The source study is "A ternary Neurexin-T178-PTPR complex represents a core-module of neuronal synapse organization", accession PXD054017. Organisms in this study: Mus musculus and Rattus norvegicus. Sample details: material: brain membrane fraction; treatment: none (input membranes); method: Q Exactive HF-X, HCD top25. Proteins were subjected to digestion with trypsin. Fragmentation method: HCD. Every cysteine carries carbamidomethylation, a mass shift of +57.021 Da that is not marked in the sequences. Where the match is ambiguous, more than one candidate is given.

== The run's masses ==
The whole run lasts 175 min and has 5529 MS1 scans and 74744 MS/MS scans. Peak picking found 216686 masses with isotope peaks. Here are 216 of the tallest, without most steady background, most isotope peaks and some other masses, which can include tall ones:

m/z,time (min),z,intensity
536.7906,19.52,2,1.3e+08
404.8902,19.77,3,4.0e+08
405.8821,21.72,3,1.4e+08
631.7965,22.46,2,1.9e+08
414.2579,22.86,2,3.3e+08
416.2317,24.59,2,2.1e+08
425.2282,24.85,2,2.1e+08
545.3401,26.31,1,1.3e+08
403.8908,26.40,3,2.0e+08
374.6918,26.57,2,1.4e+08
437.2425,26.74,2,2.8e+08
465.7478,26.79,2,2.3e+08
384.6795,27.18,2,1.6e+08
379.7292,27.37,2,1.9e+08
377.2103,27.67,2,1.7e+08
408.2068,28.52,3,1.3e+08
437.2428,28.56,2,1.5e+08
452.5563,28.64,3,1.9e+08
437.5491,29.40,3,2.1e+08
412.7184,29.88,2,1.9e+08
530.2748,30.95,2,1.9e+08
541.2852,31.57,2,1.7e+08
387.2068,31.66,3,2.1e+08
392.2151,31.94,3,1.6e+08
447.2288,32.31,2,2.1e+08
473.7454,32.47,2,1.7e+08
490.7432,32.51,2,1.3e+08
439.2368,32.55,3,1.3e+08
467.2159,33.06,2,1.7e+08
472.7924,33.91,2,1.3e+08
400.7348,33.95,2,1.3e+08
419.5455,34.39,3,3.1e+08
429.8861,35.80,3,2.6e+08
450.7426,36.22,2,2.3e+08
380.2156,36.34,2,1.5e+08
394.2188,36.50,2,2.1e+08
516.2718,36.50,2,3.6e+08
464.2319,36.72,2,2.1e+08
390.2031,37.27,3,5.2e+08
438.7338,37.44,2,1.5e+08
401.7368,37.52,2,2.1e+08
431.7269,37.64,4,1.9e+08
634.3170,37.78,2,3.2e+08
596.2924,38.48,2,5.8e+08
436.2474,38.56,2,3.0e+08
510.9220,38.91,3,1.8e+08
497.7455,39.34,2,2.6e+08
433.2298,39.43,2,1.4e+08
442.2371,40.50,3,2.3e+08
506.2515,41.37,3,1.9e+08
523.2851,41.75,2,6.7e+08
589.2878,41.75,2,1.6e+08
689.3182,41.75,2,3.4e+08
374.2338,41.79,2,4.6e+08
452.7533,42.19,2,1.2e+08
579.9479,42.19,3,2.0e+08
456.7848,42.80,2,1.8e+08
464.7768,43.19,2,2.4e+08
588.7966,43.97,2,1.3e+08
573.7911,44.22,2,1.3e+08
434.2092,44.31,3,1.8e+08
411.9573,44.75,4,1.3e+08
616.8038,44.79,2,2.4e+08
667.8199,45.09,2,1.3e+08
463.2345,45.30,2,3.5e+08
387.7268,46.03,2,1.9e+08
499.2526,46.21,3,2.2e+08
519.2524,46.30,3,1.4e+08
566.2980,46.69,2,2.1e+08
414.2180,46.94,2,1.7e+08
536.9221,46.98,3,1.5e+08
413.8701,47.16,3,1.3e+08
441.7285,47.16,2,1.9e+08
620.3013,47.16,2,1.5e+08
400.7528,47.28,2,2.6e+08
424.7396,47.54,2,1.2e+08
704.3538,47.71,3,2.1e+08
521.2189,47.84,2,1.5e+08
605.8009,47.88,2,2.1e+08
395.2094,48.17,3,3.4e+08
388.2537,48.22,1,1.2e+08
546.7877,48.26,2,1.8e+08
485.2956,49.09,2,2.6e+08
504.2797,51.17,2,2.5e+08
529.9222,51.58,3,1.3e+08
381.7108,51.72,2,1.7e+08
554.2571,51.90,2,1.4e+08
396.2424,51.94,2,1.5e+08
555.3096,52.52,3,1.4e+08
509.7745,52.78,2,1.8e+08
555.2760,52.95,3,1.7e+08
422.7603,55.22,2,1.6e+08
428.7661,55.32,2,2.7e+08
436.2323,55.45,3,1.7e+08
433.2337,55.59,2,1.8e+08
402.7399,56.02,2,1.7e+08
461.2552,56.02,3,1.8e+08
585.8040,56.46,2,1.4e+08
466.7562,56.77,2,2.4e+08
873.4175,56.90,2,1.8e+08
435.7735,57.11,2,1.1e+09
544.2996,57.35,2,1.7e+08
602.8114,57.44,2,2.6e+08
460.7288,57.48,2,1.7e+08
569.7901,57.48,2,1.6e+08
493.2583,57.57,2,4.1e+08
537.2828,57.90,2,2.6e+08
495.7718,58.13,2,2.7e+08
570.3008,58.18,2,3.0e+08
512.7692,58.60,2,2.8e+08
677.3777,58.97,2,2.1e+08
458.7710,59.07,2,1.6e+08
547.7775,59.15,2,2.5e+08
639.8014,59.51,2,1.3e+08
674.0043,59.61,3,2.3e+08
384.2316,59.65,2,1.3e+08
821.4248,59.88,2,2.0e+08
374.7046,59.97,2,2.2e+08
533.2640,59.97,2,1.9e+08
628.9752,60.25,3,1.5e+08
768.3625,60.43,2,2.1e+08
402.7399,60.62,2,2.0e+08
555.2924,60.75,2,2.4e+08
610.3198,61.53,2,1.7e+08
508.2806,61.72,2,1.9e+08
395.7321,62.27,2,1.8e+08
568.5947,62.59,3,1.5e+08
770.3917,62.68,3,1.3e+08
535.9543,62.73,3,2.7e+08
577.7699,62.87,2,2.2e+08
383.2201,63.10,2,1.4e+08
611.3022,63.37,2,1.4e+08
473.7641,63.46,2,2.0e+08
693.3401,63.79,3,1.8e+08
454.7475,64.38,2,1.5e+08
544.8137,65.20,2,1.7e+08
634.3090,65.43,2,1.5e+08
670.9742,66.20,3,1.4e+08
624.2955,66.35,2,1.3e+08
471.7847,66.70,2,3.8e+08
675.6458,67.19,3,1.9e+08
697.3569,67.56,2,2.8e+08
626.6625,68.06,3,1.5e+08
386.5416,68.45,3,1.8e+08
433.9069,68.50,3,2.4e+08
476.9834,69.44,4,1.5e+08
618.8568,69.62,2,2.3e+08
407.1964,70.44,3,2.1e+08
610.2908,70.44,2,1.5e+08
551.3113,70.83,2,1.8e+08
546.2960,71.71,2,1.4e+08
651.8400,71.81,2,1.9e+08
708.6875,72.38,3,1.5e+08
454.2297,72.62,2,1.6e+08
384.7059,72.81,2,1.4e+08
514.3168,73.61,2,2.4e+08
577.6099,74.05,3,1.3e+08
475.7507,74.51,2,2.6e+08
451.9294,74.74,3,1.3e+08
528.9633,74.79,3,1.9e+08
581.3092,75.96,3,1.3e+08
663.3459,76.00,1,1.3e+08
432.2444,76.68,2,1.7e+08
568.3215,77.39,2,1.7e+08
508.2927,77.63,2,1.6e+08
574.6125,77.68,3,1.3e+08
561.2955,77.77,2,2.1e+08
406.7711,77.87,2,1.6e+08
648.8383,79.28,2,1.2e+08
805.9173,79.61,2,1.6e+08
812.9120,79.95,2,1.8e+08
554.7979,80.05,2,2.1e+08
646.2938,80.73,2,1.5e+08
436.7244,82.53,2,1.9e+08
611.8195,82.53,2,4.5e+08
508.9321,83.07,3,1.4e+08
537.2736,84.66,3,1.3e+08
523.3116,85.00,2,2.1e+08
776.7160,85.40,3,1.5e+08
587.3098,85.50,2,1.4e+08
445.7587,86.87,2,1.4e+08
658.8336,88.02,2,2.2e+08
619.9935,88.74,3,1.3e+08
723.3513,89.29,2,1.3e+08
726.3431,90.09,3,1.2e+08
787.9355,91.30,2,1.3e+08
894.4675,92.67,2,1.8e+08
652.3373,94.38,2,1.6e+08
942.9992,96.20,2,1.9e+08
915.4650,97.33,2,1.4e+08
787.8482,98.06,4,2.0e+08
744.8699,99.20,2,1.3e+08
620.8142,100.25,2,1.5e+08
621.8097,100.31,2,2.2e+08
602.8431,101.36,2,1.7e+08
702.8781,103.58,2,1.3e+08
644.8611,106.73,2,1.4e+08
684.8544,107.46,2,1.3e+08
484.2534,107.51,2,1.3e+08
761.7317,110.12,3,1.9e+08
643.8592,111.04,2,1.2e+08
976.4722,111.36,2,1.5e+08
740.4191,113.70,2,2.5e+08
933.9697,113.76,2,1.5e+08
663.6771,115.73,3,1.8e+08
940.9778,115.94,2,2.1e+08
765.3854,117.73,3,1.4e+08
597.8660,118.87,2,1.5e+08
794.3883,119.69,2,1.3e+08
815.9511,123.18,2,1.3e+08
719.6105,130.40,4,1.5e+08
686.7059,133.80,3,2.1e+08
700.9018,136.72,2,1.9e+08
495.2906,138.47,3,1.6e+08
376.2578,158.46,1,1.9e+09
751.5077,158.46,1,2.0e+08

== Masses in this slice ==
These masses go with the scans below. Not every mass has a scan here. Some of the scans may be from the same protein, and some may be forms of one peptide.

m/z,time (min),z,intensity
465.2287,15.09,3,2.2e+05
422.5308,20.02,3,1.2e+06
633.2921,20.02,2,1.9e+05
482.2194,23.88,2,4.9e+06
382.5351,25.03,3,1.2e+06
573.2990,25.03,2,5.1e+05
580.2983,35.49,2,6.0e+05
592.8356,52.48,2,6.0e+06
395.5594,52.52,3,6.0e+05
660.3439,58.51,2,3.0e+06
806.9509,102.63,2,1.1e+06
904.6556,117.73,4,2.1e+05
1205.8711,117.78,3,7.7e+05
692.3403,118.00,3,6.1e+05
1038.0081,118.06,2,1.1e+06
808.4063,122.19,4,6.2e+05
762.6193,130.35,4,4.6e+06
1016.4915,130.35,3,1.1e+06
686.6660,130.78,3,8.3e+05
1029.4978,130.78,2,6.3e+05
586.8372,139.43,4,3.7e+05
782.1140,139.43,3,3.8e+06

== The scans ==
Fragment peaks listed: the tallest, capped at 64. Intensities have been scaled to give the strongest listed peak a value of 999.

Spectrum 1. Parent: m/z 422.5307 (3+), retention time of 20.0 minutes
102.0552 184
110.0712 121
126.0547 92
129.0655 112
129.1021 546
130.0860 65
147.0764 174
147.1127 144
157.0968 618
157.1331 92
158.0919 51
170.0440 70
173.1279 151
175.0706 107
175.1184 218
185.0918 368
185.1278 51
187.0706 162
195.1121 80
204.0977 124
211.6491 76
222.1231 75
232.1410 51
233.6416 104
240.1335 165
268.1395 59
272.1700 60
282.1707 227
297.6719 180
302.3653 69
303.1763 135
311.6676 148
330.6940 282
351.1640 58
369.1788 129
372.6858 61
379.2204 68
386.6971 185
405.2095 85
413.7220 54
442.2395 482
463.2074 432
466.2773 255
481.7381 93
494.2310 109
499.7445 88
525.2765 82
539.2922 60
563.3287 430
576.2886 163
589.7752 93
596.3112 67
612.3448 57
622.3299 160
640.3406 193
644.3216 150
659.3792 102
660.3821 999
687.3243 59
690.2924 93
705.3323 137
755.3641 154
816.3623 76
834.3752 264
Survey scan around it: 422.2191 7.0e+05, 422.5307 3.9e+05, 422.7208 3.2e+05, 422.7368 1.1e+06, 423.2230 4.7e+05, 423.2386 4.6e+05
Matched peaks:
175.1184  y1 +R
303.1763  y2 +Q
463.2074  y3 +C
576.2886  y4 +L
705.3323  y5 +E
834.3752  y6 +E
481.7381  y7^2 +K
589.7752  y9^2 +SE
175.0706  b2 +SS
690.2924  b6
158.0919  y1-NH3
687.3243  y5-H2O
816.3623  y6-H2O
147.0764  a2
102.0552  imm E
Putative peptide: SSEKEELCQR
Certainty: 0.99

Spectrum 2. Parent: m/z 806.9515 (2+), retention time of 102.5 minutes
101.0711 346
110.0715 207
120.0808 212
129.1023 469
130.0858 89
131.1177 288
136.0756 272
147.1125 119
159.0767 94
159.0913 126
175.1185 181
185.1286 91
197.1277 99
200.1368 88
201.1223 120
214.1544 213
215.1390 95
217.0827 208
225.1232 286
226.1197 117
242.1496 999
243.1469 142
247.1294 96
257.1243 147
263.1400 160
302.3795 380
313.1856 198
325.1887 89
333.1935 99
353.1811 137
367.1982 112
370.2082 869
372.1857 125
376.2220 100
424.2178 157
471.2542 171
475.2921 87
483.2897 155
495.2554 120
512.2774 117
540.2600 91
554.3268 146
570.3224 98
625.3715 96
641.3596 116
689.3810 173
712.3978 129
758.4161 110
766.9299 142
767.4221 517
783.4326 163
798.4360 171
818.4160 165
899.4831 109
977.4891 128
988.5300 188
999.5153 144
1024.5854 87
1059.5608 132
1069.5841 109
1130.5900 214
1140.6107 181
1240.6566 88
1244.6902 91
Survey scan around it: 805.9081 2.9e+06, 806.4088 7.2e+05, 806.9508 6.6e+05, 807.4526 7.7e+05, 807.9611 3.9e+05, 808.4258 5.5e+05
Matched peaks:
247.1294  y2 +DL
689.3810  y6
818.4160  y7 +E
988.5300  y9 +AV
1059.5608  y10 +A
1130.5900  y11 +A
242.1496  b2 +LQ
370.2082  b3 +Q
483.2897  b4 +I
554.3268  b5 +A
625.3715  b6 +A
899.4831  y8-H2O
225.1232  b2-NH3
353.1811  b3-NH3
214.1544  a2
798.4360  precursor-NH3^2
313.1856  QIA internal
372.1857  ENK internal
471.2542  VENK internal
101.0711  imm Q
Putative peptide: LQQIAAAVENKVTDL
Certainty: 0.99

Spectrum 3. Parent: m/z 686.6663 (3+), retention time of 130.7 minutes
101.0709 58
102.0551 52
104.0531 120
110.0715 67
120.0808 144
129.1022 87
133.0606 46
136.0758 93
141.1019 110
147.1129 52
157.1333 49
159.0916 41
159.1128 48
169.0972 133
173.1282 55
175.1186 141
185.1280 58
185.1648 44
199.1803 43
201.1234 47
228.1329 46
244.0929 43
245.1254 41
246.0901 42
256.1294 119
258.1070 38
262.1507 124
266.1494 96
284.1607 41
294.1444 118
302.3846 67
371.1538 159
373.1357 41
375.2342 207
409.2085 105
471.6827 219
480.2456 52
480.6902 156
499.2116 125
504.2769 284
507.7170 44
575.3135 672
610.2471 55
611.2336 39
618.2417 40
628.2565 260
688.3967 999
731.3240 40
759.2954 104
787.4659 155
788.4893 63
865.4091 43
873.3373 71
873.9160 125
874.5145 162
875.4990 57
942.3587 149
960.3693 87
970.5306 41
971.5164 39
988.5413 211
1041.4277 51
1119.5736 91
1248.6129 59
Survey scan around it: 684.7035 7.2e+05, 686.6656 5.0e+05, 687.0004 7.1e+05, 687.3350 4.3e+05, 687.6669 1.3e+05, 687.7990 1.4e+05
Matched peaks:
175.1186  y1 +R
262.1507  y2 +S
375.2342  y3 +L
504.2769  y4 +E
575.3135  y5 +A
688.3967  y6 +L
787.4659  y7 +V
988.5413  y9 +NS
1119.5736  y10 +M
1248.6129  y11 +E
873.9160  y16^2
409.2085  b4
480.2456  b5 +A
245.1254  y2-NH3
970.5306  y9-H2O
971.5164  y9-NH3
865.4091  y16-NH3^2
294.1444  b3-H2O
284.1607  a3
141.1019  PA-CO internal
157.1333  LA-CO internal
169.0972  PA internal
173.1282  TV-CO internal
185.1280  LA internal
201.1234  TV internal
244.0929  DQ internal
246.0901  MN internal
256.1294  PAS internal
258.1070  QE internal
371.1538  PASD internal
373.1357  DQE internal
499.2116  PASDQ internal
628.2565  PASDQE internal
101.0709  imm Q
102.0551  imm E
104.0531  imm M
Putative peptide: [-17.0265]-QTVPASDQEMNSVLAELSR
Certainty: 0.99

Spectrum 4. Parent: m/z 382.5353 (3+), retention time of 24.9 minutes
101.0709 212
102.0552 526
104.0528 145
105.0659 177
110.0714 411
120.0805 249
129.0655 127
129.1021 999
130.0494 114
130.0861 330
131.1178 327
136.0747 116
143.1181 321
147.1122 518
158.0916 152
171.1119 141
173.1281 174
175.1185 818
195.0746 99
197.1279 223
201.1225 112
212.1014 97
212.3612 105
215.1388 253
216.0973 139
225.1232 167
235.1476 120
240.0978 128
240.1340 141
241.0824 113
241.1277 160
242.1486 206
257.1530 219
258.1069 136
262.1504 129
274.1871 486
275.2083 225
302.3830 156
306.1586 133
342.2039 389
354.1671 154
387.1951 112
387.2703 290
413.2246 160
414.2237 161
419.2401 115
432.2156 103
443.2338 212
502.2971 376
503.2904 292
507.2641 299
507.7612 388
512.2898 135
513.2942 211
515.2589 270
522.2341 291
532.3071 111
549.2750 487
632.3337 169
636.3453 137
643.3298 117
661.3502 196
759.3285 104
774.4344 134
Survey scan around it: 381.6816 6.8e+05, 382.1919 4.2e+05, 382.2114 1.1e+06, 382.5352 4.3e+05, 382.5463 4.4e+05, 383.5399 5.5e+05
Matched peaks:
175.1185  y1 +R
274.1871  y2 +V
387.2703  y3 +I
502.2971  y4 +D
387.1951  b3 +TRE
515.2589  b4 +Q
759.3285  b6 +ED
158.0916  y1-NH3
241.1277  b2-NH3
101.0709  imm Q
102.0552  imm E
Putative peptide: TREQEDIVR
Certainty: 0.99

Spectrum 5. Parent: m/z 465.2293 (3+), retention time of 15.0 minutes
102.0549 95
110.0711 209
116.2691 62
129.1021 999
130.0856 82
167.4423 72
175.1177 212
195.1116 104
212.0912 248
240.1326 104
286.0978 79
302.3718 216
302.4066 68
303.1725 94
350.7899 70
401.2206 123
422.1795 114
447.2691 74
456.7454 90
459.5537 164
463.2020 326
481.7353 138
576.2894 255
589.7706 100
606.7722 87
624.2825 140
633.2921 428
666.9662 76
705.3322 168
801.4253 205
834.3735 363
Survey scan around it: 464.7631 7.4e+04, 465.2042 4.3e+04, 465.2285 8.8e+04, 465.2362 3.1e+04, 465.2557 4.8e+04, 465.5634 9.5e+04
Compared with scan 1, the neutral mass is about 128.10 Da heavier. Recurring here: scan 1's y1, y3, y4, y5, y6, y7^2 and y9^2.
Matched peaks:
175.1177  y1 +R
463.2020  y3 +CQ
576.2894  y4 +L
705.3322  y5 +E
834.3735  y6 +E
481.7353  y7^2 +K
589.7706  y9^2 +SE
633.2921  y10^2 +S
624.2825  y10-H2O^2
459.5537  precursor-NH3^3
102.0549  imm E
Putative peptide: KSSEKEELCQR
Certainty: 0.99

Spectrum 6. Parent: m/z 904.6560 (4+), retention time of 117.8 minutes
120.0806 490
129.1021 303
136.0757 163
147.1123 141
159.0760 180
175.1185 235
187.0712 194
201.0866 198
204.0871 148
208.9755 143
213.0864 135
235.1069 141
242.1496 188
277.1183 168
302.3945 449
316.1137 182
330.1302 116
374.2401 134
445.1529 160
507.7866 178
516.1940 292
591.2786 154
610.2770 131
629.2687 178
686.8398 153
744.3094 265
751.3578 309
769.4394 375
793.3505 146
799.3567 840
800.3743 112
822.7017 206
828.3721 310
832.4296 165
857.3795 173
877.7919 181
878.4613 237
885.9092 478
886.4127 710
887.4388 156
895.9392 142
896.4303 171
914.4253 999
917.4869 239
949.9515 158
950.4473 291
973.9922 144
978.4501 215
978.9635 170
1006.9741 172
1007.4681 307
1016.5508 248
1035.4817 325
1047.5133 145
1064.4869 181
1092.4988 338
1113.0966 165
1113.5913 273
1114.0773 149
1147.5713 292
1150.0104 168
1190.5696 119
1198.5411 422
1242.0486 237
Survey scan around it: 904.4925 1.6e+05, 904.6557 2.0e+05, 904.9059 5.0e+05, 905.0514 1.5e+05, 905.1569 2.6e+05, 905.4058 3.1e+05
Matched peaks:
175.1185  y1 +R
507.7866  y8^2
686.8398  y12^2
751.3578  y13^2 +E
885.9092  y16^2 +PGD
914.4253  y17^2 +G
949.9515  y18^2 +A
978.4501  y19^2 +G
1006.9741  y20^2 +G
1035.4817  y21^2 +G
1092.4988  y23^2 +GG
1150.0104  y24^2 +D
1198.5411  y25^2 +P
799.3567  y25^3
1242.0486  y26^2 +S
828.3721  y26^3
187.0712  b2 +DA
316.1137  b3 +E
445.1529  b4 +E
516.1940  b5 +A
629.2687  b6 +L
744.3094  b7 +D
857.3795  b8 +I
800.3743  y14-NH3^2
159.0760  a2
201.0866  AE internal
213.0864  PD internal
242.1496  LQ internal
277.1183  FE internal
330.1302  AEE internal
120.0806  imm F
886.4127  y16^2 isotope
950.4473  y18^2 isotope
978.9635  y19^2 isotope
1007.4681  y20^2 isotope
Putative peptide: DAEEALDIFESPDGGGGGAGPGDEAGDDERELALQR
Certainty: 0.99

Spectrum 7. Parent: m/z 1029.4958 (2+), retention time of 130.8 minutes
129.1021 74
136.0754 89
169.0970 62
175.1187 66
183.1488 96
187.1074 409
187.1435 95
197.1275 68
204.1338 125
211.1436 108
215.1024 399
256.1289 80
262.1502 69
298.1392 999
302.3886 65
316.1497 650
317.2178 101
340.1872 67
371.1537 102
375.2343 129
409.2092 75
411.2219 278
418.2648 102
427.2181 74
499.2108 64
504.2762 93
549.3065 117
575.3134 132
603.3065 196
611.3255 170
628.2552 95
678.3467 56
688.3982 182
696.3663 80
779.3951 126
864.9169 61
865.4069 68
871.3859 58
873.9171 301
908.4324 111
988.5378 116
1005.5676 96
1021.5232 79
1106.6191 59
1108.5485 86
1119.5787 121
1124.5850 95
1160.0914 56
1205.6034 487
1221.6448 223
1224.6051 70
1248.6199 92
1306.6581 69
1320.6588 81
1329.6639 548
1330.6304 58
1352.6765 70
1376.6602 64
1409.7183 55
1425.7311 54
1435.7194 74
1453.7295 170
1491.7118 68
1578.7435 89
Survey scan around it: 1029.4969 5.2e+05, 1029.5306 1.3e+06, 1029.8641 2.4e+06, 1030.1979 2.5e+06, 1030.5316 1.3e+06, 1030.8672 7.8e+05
The same neutral mass as scan 3, at another charge and at about the same time. The peaks in common include that scan's y3, y4, y5, y6, y9, y10, y11 and y16^2.
Matched peaks:
175.1187  y1 +R
262.1502  y2 +S
375.2343  y3 +L
504.2762  y4 +E
575.3134  y5 +A
688.3982  y6 +L
988.5378  y9 +NSV
1119.5787  y10 +M
1248.6199  y11 +E
1491.7118  y13 +DQ
1578.7435  y14 +S
873.9171  y16^2 +PA
409.2092  b4
864.9169  y16-H2O^2
865.4069  y16-NH3^2
Putative peptide: [-17.0265]-QTVPASDQEMNSVLAELSR
Certainty: 0.99
Further peaks fit a co-eluting peptide: DVTLPLEAERPLVTDMTPSLETEMTLGK, 3+, precursor 1029.53. Ions: y2 204.1338, b2 215.1024, b3 316.1497, y3 317.2178, y4 418.2648, y5 549.3065, y6 678.3467, y7 779.3951, y8 908.4324, y9 1021.5232, y10 1108.5485, b10 1124.5850, y11 1205.6034, b11 1221.6448, y12 1306.6581

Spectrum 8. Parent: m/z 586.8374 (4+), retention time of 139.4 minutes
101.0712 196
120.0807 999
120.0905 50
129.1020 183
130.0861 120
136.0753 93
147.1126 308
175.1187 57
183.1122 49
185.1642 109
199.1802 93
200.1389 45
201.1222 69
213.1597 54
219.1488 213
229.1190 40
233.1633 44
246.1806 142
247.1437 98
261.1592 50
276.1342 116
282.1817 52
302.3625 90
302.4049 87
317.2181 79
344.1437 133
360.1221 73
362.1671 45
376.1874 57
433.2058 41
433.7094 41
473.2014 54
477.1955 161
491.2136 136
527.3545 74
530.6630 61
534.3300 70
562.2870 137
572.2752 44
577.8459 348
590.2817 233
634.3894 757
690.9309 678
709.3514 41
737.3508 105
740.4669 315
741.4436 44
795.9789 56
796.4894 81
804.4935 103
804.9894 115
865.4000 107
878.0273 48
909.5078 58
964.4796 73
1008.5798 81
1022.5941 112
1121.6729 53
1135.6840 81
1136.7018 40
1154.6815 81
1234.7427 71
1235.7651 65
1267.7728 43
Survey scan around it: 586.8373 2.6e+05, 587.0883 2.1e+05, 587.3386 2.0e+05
Matched peaks:
147.1126  y1 +K
246.1806  y2 +V
317.2181  y3 +A
527.3545  y5 +PL
534.3300  y10^2
1154.6815  y11 +S
577.8459  y11^2
1267.7728  y12 +L
634.3894  y12^2
690.9309  y13^2 +I
740.4669  y14^2 +V
804.4935  y15^2 +Q
878.0273  y16^2 +F
247.1437  b2 +FV
362.1671  b3 +D
477.1955  b4 +D
590.2817  b5 +L
737.3508  b6 +F
865.4000  b7 +Q
964.4796  b8 +V
129.1020  y1-H2O
130.0861  y1-NH3
795.9789  y15-NH3^2
572.2752  b5-H2O
219.1488  a2
562.2870  a5
709.3514  a6
183.1122  LS-H2O internal
185.1642  VI-CO internal
201.1222  LS internal
213.1597  VI internal
229.1190  DL internal
233.1633  LF-CO internal
261.1592  LF internal
276.1342  FQ internal
282.1817  PLA internal
344.1437  DDL internal
376.1874  DLF internal
491.2136  DDLF internal
101.0712  imm Q
120.0807  imm F
796.4894  y15-NH3^2 isotope
804.9894  y15^2 isotope
Putative peptide: FVDDLFQVILSTSRPVPLAVK
Certainty: 0.99

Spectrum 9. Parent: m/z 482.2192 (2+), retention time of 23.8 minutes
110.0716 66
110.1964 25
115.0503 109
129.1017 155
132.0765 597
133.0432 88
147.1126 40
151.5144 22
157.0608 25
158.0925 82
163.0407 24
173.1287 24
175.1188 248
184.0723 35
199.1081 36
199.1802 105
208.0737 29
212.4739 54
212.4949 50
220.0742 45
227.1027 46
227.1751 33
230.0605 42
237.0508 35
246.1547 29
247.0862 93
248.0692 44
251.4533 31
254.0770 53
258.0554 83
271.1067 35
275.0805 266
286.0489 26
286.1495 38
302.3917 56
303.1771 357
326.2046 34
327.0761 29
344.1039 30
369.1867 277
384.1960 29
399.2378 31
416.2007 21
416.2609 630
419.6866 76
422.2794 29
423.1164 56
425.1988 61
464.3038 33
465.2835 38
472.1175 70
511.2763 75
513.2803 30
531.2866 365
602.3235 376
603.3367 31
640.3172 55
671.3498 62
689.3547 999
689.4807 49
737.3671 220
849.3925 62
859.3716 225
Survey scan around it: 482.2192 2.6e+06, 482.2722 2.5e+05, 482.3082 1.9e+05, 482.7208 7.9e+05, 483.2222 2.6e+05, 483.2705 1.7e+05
Matched peaks:
175.1188  y1 +R
246.1547  y2 +A
303.1771  y3 +G
416.2609  y4 +L
531.2866  y5 +D
602.3235  y6 +A
689.3547  y7 +S
849.3925  y8 +C
425.1988  y8^2
275.0805  b2 +NC
158.0925  y1-NH3
286.1495  y3-NH3
399.2378  y4-NH3
513.2803  y5-H2O
671.3498  y7-H2O
258.0554  b2-NH3
344.1039  b3-H2O
247.0862  a2
220.0742  CS-CO internal
230.0605  CS-H2O internal
248.0692  CS internal
133.0432  imm C(cam)
603.3367  y6 isotope
Putative peptide: NCSADLGAR
Certainty: 0.99

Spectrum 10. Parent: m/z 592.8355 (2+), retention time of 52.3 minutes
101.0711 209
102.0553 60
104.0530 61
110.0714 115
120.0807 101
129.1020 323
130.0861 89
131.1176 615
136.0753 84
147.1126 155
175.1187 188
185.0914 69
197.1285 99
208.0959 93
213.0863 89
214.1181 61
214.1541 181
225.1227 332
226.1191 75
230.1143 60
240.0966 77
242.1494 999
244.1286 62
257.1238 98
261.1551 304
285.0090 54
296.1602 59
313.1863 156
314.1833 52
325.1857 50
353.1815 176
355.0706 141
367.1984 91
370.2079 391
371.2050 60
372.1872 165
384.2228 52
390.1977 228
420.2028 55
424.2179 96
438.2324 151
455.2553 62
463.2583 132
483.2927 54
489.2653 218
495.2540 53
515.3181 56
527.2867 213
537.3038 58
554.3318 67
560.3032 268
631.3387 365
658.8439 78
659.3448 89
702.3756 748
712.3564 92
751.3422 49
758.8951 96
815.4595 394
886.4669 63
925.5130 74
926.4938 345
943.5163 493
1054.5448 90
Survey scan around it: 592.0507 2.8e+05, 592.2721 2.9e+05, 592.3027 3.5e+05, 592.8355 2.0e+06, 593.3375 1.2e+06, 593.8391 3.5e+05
Against scan 2, this peptide measures about 428.23 Da lighter. The peaks in common include scan 2's b2, b3, b4 and b5. Moved by the same mass: that scan's y6 to 261.1551 (y2 here), y9 to 560.3032 (y5 here), y10 to 631.3387 (y6 here).
Matched peaks:
147.1126  y1 +K
261.1551  y2 +N
390.1977  y3 +E
489.2653  y4 +V
560.3032  y5 +A
631.3387  y6 +A
702.3756  y7 +A
815.4595  y8 +I
943.5163  y9 +Q
242.1494  b2 +LQ
370.2079  b3 +Q
483.2927  b4 +I
554.3318  b5 +A
129.1020  y1-H2O
130.0861  y1-NH3
244.1286  y2-NH3
372.1872  y3-H2O
925.5130  y9-H2O
926.4938  y9-NH3
463.2583  y9-H2O^2
1054.5448  y10-NH3
527.2867  y10-H2O^2
225.1227  b2-NH3
353.1815  b3-NH3
537.3038  b5-NH3
214.1541  a2
214.1181  AAA internal
257.1238  QQ internal
313.1863  QIA internal
384.2228  QIAA internal
101.0711  imm Q
102.0553  imm E
371.2050  b3 isotope
Putative peptide: LQQIAAAVENK
Certainty: 0.99

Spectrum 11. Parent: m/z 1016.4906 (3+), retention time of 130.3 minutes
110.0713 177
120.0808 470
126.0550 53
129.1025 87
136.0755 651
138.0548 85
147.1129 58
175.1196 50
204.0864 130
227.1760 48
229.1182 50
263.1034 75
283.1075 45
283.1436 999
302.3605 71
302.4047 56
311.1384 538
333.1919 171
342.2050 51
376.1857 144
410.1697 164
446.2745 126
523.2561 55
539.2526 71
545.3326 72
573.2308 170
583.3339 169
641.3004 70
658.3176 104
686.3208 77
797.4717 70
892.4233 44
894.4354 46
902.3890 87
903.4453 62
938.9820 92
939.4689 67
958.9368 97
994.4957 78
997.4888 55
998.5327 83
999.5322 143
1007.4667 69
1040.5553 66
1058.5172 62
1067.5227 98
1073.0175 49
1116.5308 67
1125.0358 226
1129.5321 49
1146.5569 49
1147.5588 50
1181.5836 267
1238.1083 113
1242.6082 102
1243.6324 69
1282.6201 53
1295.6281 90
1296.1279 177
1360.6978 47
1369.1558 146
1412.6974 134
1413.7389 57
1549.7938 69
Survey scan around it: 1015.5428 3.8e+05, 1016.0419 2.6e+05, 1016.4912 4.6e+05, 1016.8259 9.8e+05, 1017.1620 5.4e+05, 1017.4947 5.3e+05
Matched peaks:
147.1129  y1 +K
333.1919  y2 +W
446.2745  y3 +I
583.3339  y4 +H
797.4717  y6 +TI
1040.5553  y8 +QD
1412.6974  y12
1549.7938  y13 +H
938.9820  y16^2 +AQQ
1067.5227  y18^2 +EQ
1125.0358  y19^2 +D
1181.5836  y20^2 +L
1238.1083  y21^2 +L
1295.6281  y22^2 +D
1369.1558  y23^2 +F
311.1384  b2 +YF
573.2308  b4 +FD
686.3208  b5 +L
903.4453  b15^2
129.1025  y1-H2O
994.4957  y17-NH3^2
1058.5172  y18-H2O^2
1116.5308  y19-NH3^2
894.4354  b15-H2O^2
283.1436  a2
658.3176  a5
227.1760  LL internal
229.1182  DL internal
263.1034  FD internal
342.2050  DLL internal
376.1857  FDL internal
410.1697  FFD internal
523.2561  FFDL internal
110.0713  imm H
120.0808  imm F
136.0755  imm Y
939.4689  y16^2 isotope
1296.1279  y22^2 isotope
Putative peptide: YFFDLLDEQAQQHGISDQDTIHIWK
Certainty: 0.99

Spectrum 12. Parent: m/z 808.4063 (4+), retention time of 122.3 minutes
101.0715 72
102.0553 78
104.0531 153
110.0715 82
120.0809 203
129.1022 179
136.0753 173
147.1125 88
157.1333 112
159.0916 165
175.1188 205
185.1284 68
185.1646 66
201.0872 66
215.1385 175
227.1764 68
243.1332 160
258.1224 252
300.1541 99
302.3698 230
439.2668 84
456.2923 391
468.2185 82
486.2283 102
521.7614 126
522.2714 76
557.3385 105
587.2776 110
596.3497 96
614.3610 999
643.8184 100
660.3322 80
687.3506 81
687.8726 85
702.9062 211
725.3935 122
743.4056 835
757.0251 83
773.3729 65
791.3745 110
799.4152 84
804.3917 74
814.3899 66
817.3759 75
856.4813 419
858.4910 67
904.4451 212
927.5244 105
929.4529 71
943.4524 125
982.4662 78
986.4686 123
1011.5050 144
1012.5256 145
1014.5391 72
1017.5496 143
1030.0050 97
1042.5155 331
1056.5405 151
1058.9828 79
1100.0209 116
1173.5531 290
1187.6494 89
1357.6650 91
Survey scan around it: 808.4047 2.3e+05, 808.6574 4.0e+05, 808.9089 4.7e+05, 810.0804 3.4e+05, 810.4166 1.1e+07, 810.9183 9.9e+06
Matched peaks:
175.1188  y1 +R
456.2923  y4 +PLA
557.3385  y5 +T
614.3610  y6 +G
743.4056  y7 +E
856.4813  y8 +L
927.5244  y9 +A
1014.5391  y10 +S
687.3506  y14^2
258.1224  b2 +AW
486.2283  b4 +ID
814.3899  b7 +KAE
943.4524  b8 +E
1042.5155  b9 +V
521.7614  b9^2
1173.5531  b10 +M
587.2776  b10^2
643.8184  b11^2 +L
1357.6650  b12 +A
929.4529  b16^2
986.4686  b17^2 +N
1030.0050  b18^2 +S
439.2668  y4-NH3
596.3497  y6-H2O
725.3935  y7-H2O
799.4152  y16-H2O^2
468.2185  b4-H2O
1100.0209  b20-H2O^2
157.1333  LA-CO internal
185.1284  LA internal
201.0872  AE internal
215.1385  LE-CO internal
243.1332  LE internal
300.1541  LEG internal
102.0553  imm E
104.0531  imm M
159.0916  imm W
522.2714  b9^2 isotope
Putative peptide: AWIDKAEEVMLAEENKNSGTSALEGTPLAR
Certainty: 0.99

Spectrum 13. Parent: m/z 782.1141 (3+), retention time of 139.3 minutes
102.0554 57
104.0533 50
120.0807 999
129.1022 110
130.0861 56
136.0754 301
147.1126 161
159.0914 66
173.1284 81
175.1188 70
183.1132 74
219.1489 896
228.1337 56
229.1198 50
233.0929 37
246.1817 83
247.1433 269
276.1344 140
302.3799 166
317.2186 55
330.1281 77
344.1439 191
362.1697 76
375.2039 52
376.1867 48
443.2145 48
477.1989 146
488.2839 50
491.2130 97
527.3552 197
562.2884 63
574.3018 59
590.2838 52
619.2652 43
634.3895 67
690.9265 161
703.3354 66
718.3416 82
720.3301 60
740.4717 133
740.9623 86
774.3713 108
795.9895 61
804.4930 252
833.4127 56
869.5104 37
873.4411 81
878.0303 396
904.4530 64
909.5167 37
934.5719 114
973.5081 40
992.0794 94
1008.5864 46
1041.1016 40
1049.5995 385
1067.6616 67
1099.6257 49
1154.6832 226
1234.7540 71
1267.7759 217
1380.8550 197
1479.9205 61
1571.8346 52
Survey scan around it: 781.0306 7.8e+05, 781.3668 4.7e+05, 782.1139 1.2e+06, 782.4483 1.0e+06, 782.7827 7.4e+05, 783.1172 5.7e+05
Same neutral mass as scan 8, at another charge and at about the same time. Shared peaks include scan 8's y5, y11, y12, y12^2, y13^2, y14^2, y15^2 and y16^2.
Matched peaks:
147.1126  y1 +K
246.1817  y2 +V
317.2186  y3 +A
527.3552  y5 +PL
1067.6616  y10
1154.6832  y11 +S
1267.7759  y12 +L
634.3895  y12^2
1380.8550  y13 +I
690.9265  y13^2
1479.9205  y14 +V
740.4717  y14^2
804.4930  y15^2 +Q
878.0303  y16^2 +F
934.5719  y17^2 +L
992.0794  y18^2 +D
1049.5995  y19^2 +D
247.1433  b2 +FV
362.1697  b3 +D
477.1989  b4 +D
590.2838  b5 +L
1099.6257  b20^2
129.1022  y1-H2O
130.0861  y1-NH3
795.9895  y15-NH3^2
869.5104  y16-NH3^2
219.1489  a2
562.2884  a5
228.1337  QV internal
229.1198  DL internal
276.1344  FQ internal
330.1281  VDD internal
344.1439  DDL internal
375.2039  FQV internal
376.1867  DLF internal
443.2145  VDDL internal
488.2839  LFQV internal
491.2130  DDLF internal
120.0807  imm F
740.9623  y14^2 isotope
Putative peptide: FVDDLFQVILSTSRPVPLAVK
Certainty: 0.99

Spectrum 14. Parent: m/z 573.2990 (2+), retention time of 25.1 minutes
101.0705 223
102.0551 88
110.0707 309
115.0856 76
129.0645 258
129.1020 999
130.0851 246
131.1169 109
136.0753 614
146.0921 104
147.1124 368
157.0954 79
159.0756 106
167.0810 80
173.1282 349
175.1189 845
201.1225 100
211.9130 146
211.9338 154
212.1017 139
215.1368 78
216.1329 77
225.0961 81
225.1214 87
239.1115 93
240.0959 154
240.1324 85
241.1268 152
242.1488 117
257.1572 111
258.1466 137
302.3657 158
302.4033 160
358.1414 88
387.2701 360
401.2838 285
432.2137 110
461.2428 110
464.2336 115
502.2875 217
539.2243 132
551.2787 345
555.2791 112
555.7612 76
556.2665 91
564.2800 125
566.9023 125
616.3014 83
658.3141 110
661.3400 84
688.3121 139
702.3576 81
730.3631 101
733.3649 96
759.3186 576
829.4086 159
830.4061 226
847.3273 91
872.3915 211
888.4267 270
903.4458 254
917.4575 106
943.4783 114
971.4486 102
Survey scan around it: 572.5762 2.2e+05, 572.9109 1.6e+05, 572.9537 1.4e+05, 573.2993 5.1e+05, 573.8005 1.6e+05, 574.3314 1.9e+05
Same neutral mass as scan 4, in a different charge state and at about the same time. Recurring here: scan 4's b6, y1, y3 and y4.
Matched peaks:
175.1189  y1 +R
387.2701  y3 +IV
502.2875  y4 +D
888.4267  y7 +EQE
258.1466  b2 +TR
759.3186  b6
872.3915  b7 +I
971.4486  b8 +V
257.1572  y2-NH3
240.1324  b2-H2O
241.1268  b2-NH3
943.4783  a8
564.2800  precursor-H2O^2
101.0705  imm Q
102.0551  imm E
Putative peptide: TREQEDIVR
Certainty: 0.99

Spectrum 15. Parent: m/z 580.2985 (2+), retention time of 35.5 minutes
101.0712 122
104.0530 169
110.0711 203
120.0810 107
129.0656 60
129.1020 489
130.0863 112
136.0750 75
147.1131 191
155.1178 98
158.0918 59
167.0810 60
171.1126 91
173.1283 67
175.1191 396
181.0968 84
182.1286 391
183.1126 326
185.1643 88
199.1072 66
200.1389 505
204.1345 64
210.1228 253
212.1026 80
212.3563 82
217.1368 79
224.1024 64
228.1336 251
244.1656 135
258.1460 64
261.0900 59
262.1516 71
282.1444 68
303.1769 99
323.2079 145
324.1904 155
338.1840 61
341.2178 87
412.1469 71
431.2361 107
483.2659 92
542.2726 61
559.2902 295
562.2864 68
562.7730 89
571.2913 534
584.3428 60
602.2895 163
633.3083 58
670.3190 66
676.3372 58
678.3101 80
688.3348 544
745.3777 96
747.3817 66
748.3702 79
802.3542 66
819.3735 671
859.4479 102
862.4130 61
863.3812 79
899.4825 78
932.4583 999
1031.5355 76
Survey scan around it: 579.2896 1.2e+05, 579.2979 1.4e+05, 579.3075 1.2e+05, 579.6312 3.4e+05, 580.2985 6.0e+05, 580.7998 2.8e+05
Matched peaks:
175.1191  y1 +R
303.1769  y2 +Q
431.2361  y3 +Q
559.2902  y4 +Q
688.3348  y5 +E
819.3735  y6 +M
932.4583  y7 +L
1031.5355  y8 +V
228.1336  b2 +QV
341.2178  b3 +L
158.0918  y1-NH3
542.2726  y4-NH3
670.3190  y5-H2O
802.3542  y6-NH3
210.1228  b2-H2O
323.2079  b3-H2O
324.1904  b3-NH3
101.0712  a1
200.1389  a2
571.2913  precursor-H2O^2
261.0900  ME internal
104.0530  imm M
Putative peptide: QVLMEQQQR
Certainty: 0.99

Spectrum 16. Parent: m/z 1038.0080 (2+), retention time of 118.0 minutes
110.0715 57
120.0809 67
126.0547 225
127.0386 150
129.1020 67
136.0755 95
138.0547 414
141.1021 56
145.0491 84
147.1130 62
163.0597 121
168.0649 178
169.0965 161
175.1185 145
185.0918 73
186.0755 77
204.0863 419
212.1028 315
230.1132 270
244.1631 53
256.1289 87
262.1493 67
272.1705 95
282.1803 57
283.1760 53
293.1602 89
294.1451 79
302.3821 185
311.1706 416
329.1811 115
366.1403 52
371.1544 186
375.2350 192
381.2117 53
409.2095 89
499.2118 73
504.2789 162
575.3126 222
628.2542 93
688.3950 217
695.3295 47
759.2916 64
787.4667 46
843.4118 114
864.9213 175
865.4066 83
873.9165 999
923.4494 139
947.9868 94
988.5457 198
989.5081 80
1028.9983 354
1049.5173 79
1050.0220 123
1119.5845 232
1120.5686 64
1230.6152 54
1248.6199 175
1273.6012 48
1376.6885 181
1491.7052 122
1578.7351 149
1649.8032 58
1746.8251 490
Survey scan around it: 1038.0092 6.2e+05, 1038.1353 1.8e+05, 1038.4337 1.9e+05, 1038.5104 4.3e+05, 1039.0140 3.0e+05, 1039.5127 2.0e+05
Compared with scan 3, the neutral mass is about 17.02 Da heavier. Shared peaks include scan 3's y4, y5, y6, y7, y9, y10, y11 and y16^2.
Matched peaks:
175.1185  y1 +R
262.1493  y2 +S
375.2350  y3 +L
504.2789  y4 +E
575.3126  y5 +A
688.3950  y6 +L
787.4667  y7 +V
988.5457  y9 +NS
1119.5845  y10 +M
1248.6199  y11 +E
1376.6885  y12 +Q
1491.7052  y13 +D
1578.7351  y14 +S
1746.8251  y16 +PA
873.9165  y16^2
923.4494  y17^2 +V
230.1132  b2 +QT
329.1811  b3 +V
1230.6152  y11-H2O
864.9213  y16-H2O^2
865.4066  y16-NH3^2
212.1028  b2-H2O
311.1706  b3-H2O
409.2095  b4-NH3
1028.9983  precursor-H2O^2
141.1021  PA-CO internal
169.0965  PA internal
256.1289  PAS internal
371.1544  PASD internal
499.2118  PASDQ internal
628.2542  PASDQE internal
Putative peptide: QTVPASDQEMNSVLAELSR
Certainty: 0.99

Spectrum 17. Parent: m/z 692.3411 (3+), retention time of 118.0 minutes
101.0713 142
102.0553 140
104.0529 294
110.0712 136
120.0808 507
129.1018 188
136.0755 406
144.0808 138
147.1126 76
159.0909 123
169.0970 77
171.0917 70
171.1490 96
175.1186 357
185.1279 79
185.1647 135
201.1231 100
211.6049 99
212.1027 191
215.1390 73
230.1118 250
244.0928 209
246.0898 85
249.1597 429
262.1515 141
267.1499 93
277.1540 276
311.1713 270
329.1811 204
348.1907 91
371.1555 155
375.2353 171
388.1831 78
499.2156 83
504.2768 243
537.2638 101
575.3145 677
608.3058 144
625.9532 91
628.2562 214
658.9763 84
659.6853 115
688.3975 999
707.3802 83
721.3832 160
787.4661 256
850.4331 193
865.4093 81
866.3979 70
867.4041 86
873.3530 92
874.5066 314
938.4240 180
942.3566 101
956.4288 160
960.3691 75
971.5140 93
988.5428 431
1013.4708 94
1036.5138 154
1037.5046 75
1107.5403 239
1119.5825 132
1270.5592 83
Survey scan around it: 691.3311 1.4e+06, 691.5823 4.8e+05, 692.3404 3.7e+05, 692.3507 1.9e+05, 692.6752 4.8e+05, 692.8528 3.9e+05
Same neutral mass as scan 16, in a different charge state and at about the same time. The peaks in common include scan 16's y2, y3, y4, y5, y6, y7, y9 and y10.
Matched peaks:
175.1186  y1 +R
262.1515  y2 +S
375.2353  y3 +L
504.2768  y4 +E
575.3145  y5 +A
688.3975  y6 +L
787.4661  y7 +V
988.5428  y9 +NS
1119.5825  y10 +M
230.1118  b2 +QT
329.1811  b3 +V
956.4288  b9
971.5140  y9-NH3
865.4093  y16-NH3^2
212.1027  b2-H2O
311.1713  b3-H2O
938.4240  b9-H2O
101.0713  a1
169.0970  PA internal
185.1279  LA internal
201.1231  TV internal
244.0928  DQ internal
246.0898  MN internal
371.1555  PASD internal
499.2156  PASDQ internal
628.2562  PASDQE internal
102.0553  imm E
104.0529  imm M
Putative peptide: QTVPASDQEMNSVLAELSR
Certainty: 0.99
Further peaks fit a co-eluting peptide: LYAWELAFQDK, 2+, precursor 692.35. Ions: y1 147.1126, b2 277.1540, b3 348.1907, y4 537.2638, y5 608.3058, y6 721.3832, y7 850.4331, y8 1036.5138, y9 1107.5403

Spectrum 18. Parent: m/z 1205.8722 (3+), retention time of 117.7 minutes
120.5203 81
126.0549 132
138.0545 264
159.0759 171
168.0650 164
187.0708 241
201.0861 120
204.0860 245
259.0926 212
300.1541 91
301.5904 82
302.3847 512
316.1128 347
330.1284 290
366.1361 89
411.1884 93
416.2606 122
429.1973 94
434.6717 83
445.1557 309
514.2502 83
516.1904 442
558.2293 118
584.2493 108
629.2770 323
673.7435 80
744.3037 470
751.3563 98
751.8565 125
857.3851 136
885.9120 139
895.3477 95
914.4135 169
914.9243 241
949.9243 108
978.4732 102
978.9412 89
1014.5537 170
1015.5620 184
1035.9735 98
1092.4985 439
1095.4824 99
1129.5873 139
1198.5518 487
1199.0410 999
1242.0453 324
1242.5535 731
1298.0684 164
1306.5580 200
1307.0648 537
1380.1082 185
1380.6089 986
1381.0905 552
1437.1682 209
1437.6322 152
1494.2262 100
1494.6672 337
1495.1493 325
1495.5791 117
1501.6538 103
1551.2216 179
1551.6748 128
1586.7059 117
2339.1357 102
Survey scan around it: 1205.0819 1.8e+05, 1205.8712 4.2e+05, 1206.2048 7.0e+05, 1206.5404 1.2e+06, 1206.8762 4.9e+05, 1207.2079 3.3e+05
The same neutral mass as scan 6, in a different charge state and at about the same time. Recurring here: scan 6's b7, b8, y13^2, y16^2, y17^2, y23^2, y25^2 and y26^2.
Matched peaks:
416.2606  y3 +LQR
1014.5537  y8
1129.5873  y9 +D
751.3563  y13^2
885.9120  y16^2 +PGD
914.4135  y17^2 +G
949.9243  y18^2 +A
1092.4985  y23^2
1198.5518  y25^2 +PD
1242.0453  y26^2 +S
1306.5580  y27^2 +E
1380.1082  y28^2 +F
187.0708  b2 +DA
316.1128  b3 +E
445.1557  b4 +E
516.1904  b5 +A
629.2770  b6 +L
744.3037  b7 +D
857.3851  b8 +I
1298.0684  y27-NH3^2
159.0759  a2
300.1541  ALD internal
330.1284  AEE internal
429.1973  EALD internal
751.8565  y13^2 isotope
914.9243  y17^2 isotope
1015.5620  y8 isotope
1199.0410  y25^2 isotope
1242.5535  y26^2 isotope
1307.0648  y27^2 isotope
Putative peptide: DAEEALDIFESPDGGGGGAGPGDEAGDDERELALQR
Certainty: 0.99

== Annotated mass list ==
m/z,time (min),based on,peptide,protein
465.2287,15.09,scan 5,KSSEKEELCQR,Itsn2
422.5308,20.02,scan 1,SSEKEELCQR,Itsn2
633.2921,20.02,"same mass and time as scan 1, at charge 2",SSEKEELCQR,Itsn2
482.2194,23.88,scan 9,NCSADLGAR,Plxnb1
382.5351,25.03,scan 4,TREQEDIVR,Itsn2
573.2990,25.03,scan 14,TREQEDIVR,Itsn2
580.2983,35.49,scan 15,QVLMEQQQR,Itsn2
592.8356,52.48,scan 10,LQQIAAAVENK,Plxnb1
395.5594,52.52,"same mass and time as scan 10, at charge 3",LQQIAAAVENK,Plxnb1
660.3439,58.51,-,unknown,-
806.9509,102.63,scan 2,LQQIAAAVENKVTDL,Plxnb1
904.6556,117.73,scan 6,DAEEALDIFESPDGGGGGAGPGDEAGDDERELALQR,Kcnc4
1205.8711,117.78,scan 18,DAEEALDIFESPDGGGGGAGPGDEAGDDERELALQR,Kcnc4
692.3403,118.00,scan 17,QTVPASDQEMNSVLAELSR,Plxnb1
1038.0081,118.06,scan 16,QTVPASDQEMNSVLAELSR,Plxnb1
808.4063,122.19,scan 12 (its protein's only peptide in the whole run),AWIDKAEEVMLAEENKNSGTSALEGTPLAR,Cacna1e (rests on one peptide)
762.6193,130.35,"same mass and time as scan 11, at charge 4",YFFDLLDEQAQQHGISDQDTIHIWK,Plxnb1
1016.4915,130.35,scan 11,YFFDLLDEQAQQHGISDQDTIHIWK,Plxnb1
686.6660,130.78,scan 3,[-17.0265]-QTVPASDQEMNSVLAELSR,Plxnb1
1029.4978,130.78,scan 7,[-17.0265]-QTVPASDQEMNSVLAELSR,Plxnb1
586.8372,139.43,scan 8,FVDDLFQVILSTSRPVPLAVK,Plxnb1
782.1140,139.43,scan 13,FVDDLFQVILSTSRPVPLAVK,Plxnb1

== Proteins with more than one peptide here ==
- Scans 1, 4, 5, 14 and 15: 4 peptides of Intersectin-2 (Itsn2, Q9Z0R6). These scans cover residues 384-392, 476-484 and 585-595 of its 1659 residues.
- Scans 2, 3, 7, 8, 9, 10, 11, 13, 16 and 17: 6 peptides of Plexin-B1 (Plxnb1, Q8CJH3). These scans cover residues 1916-1961, 2042-2069 and 2105-2119 of its 2119 residues.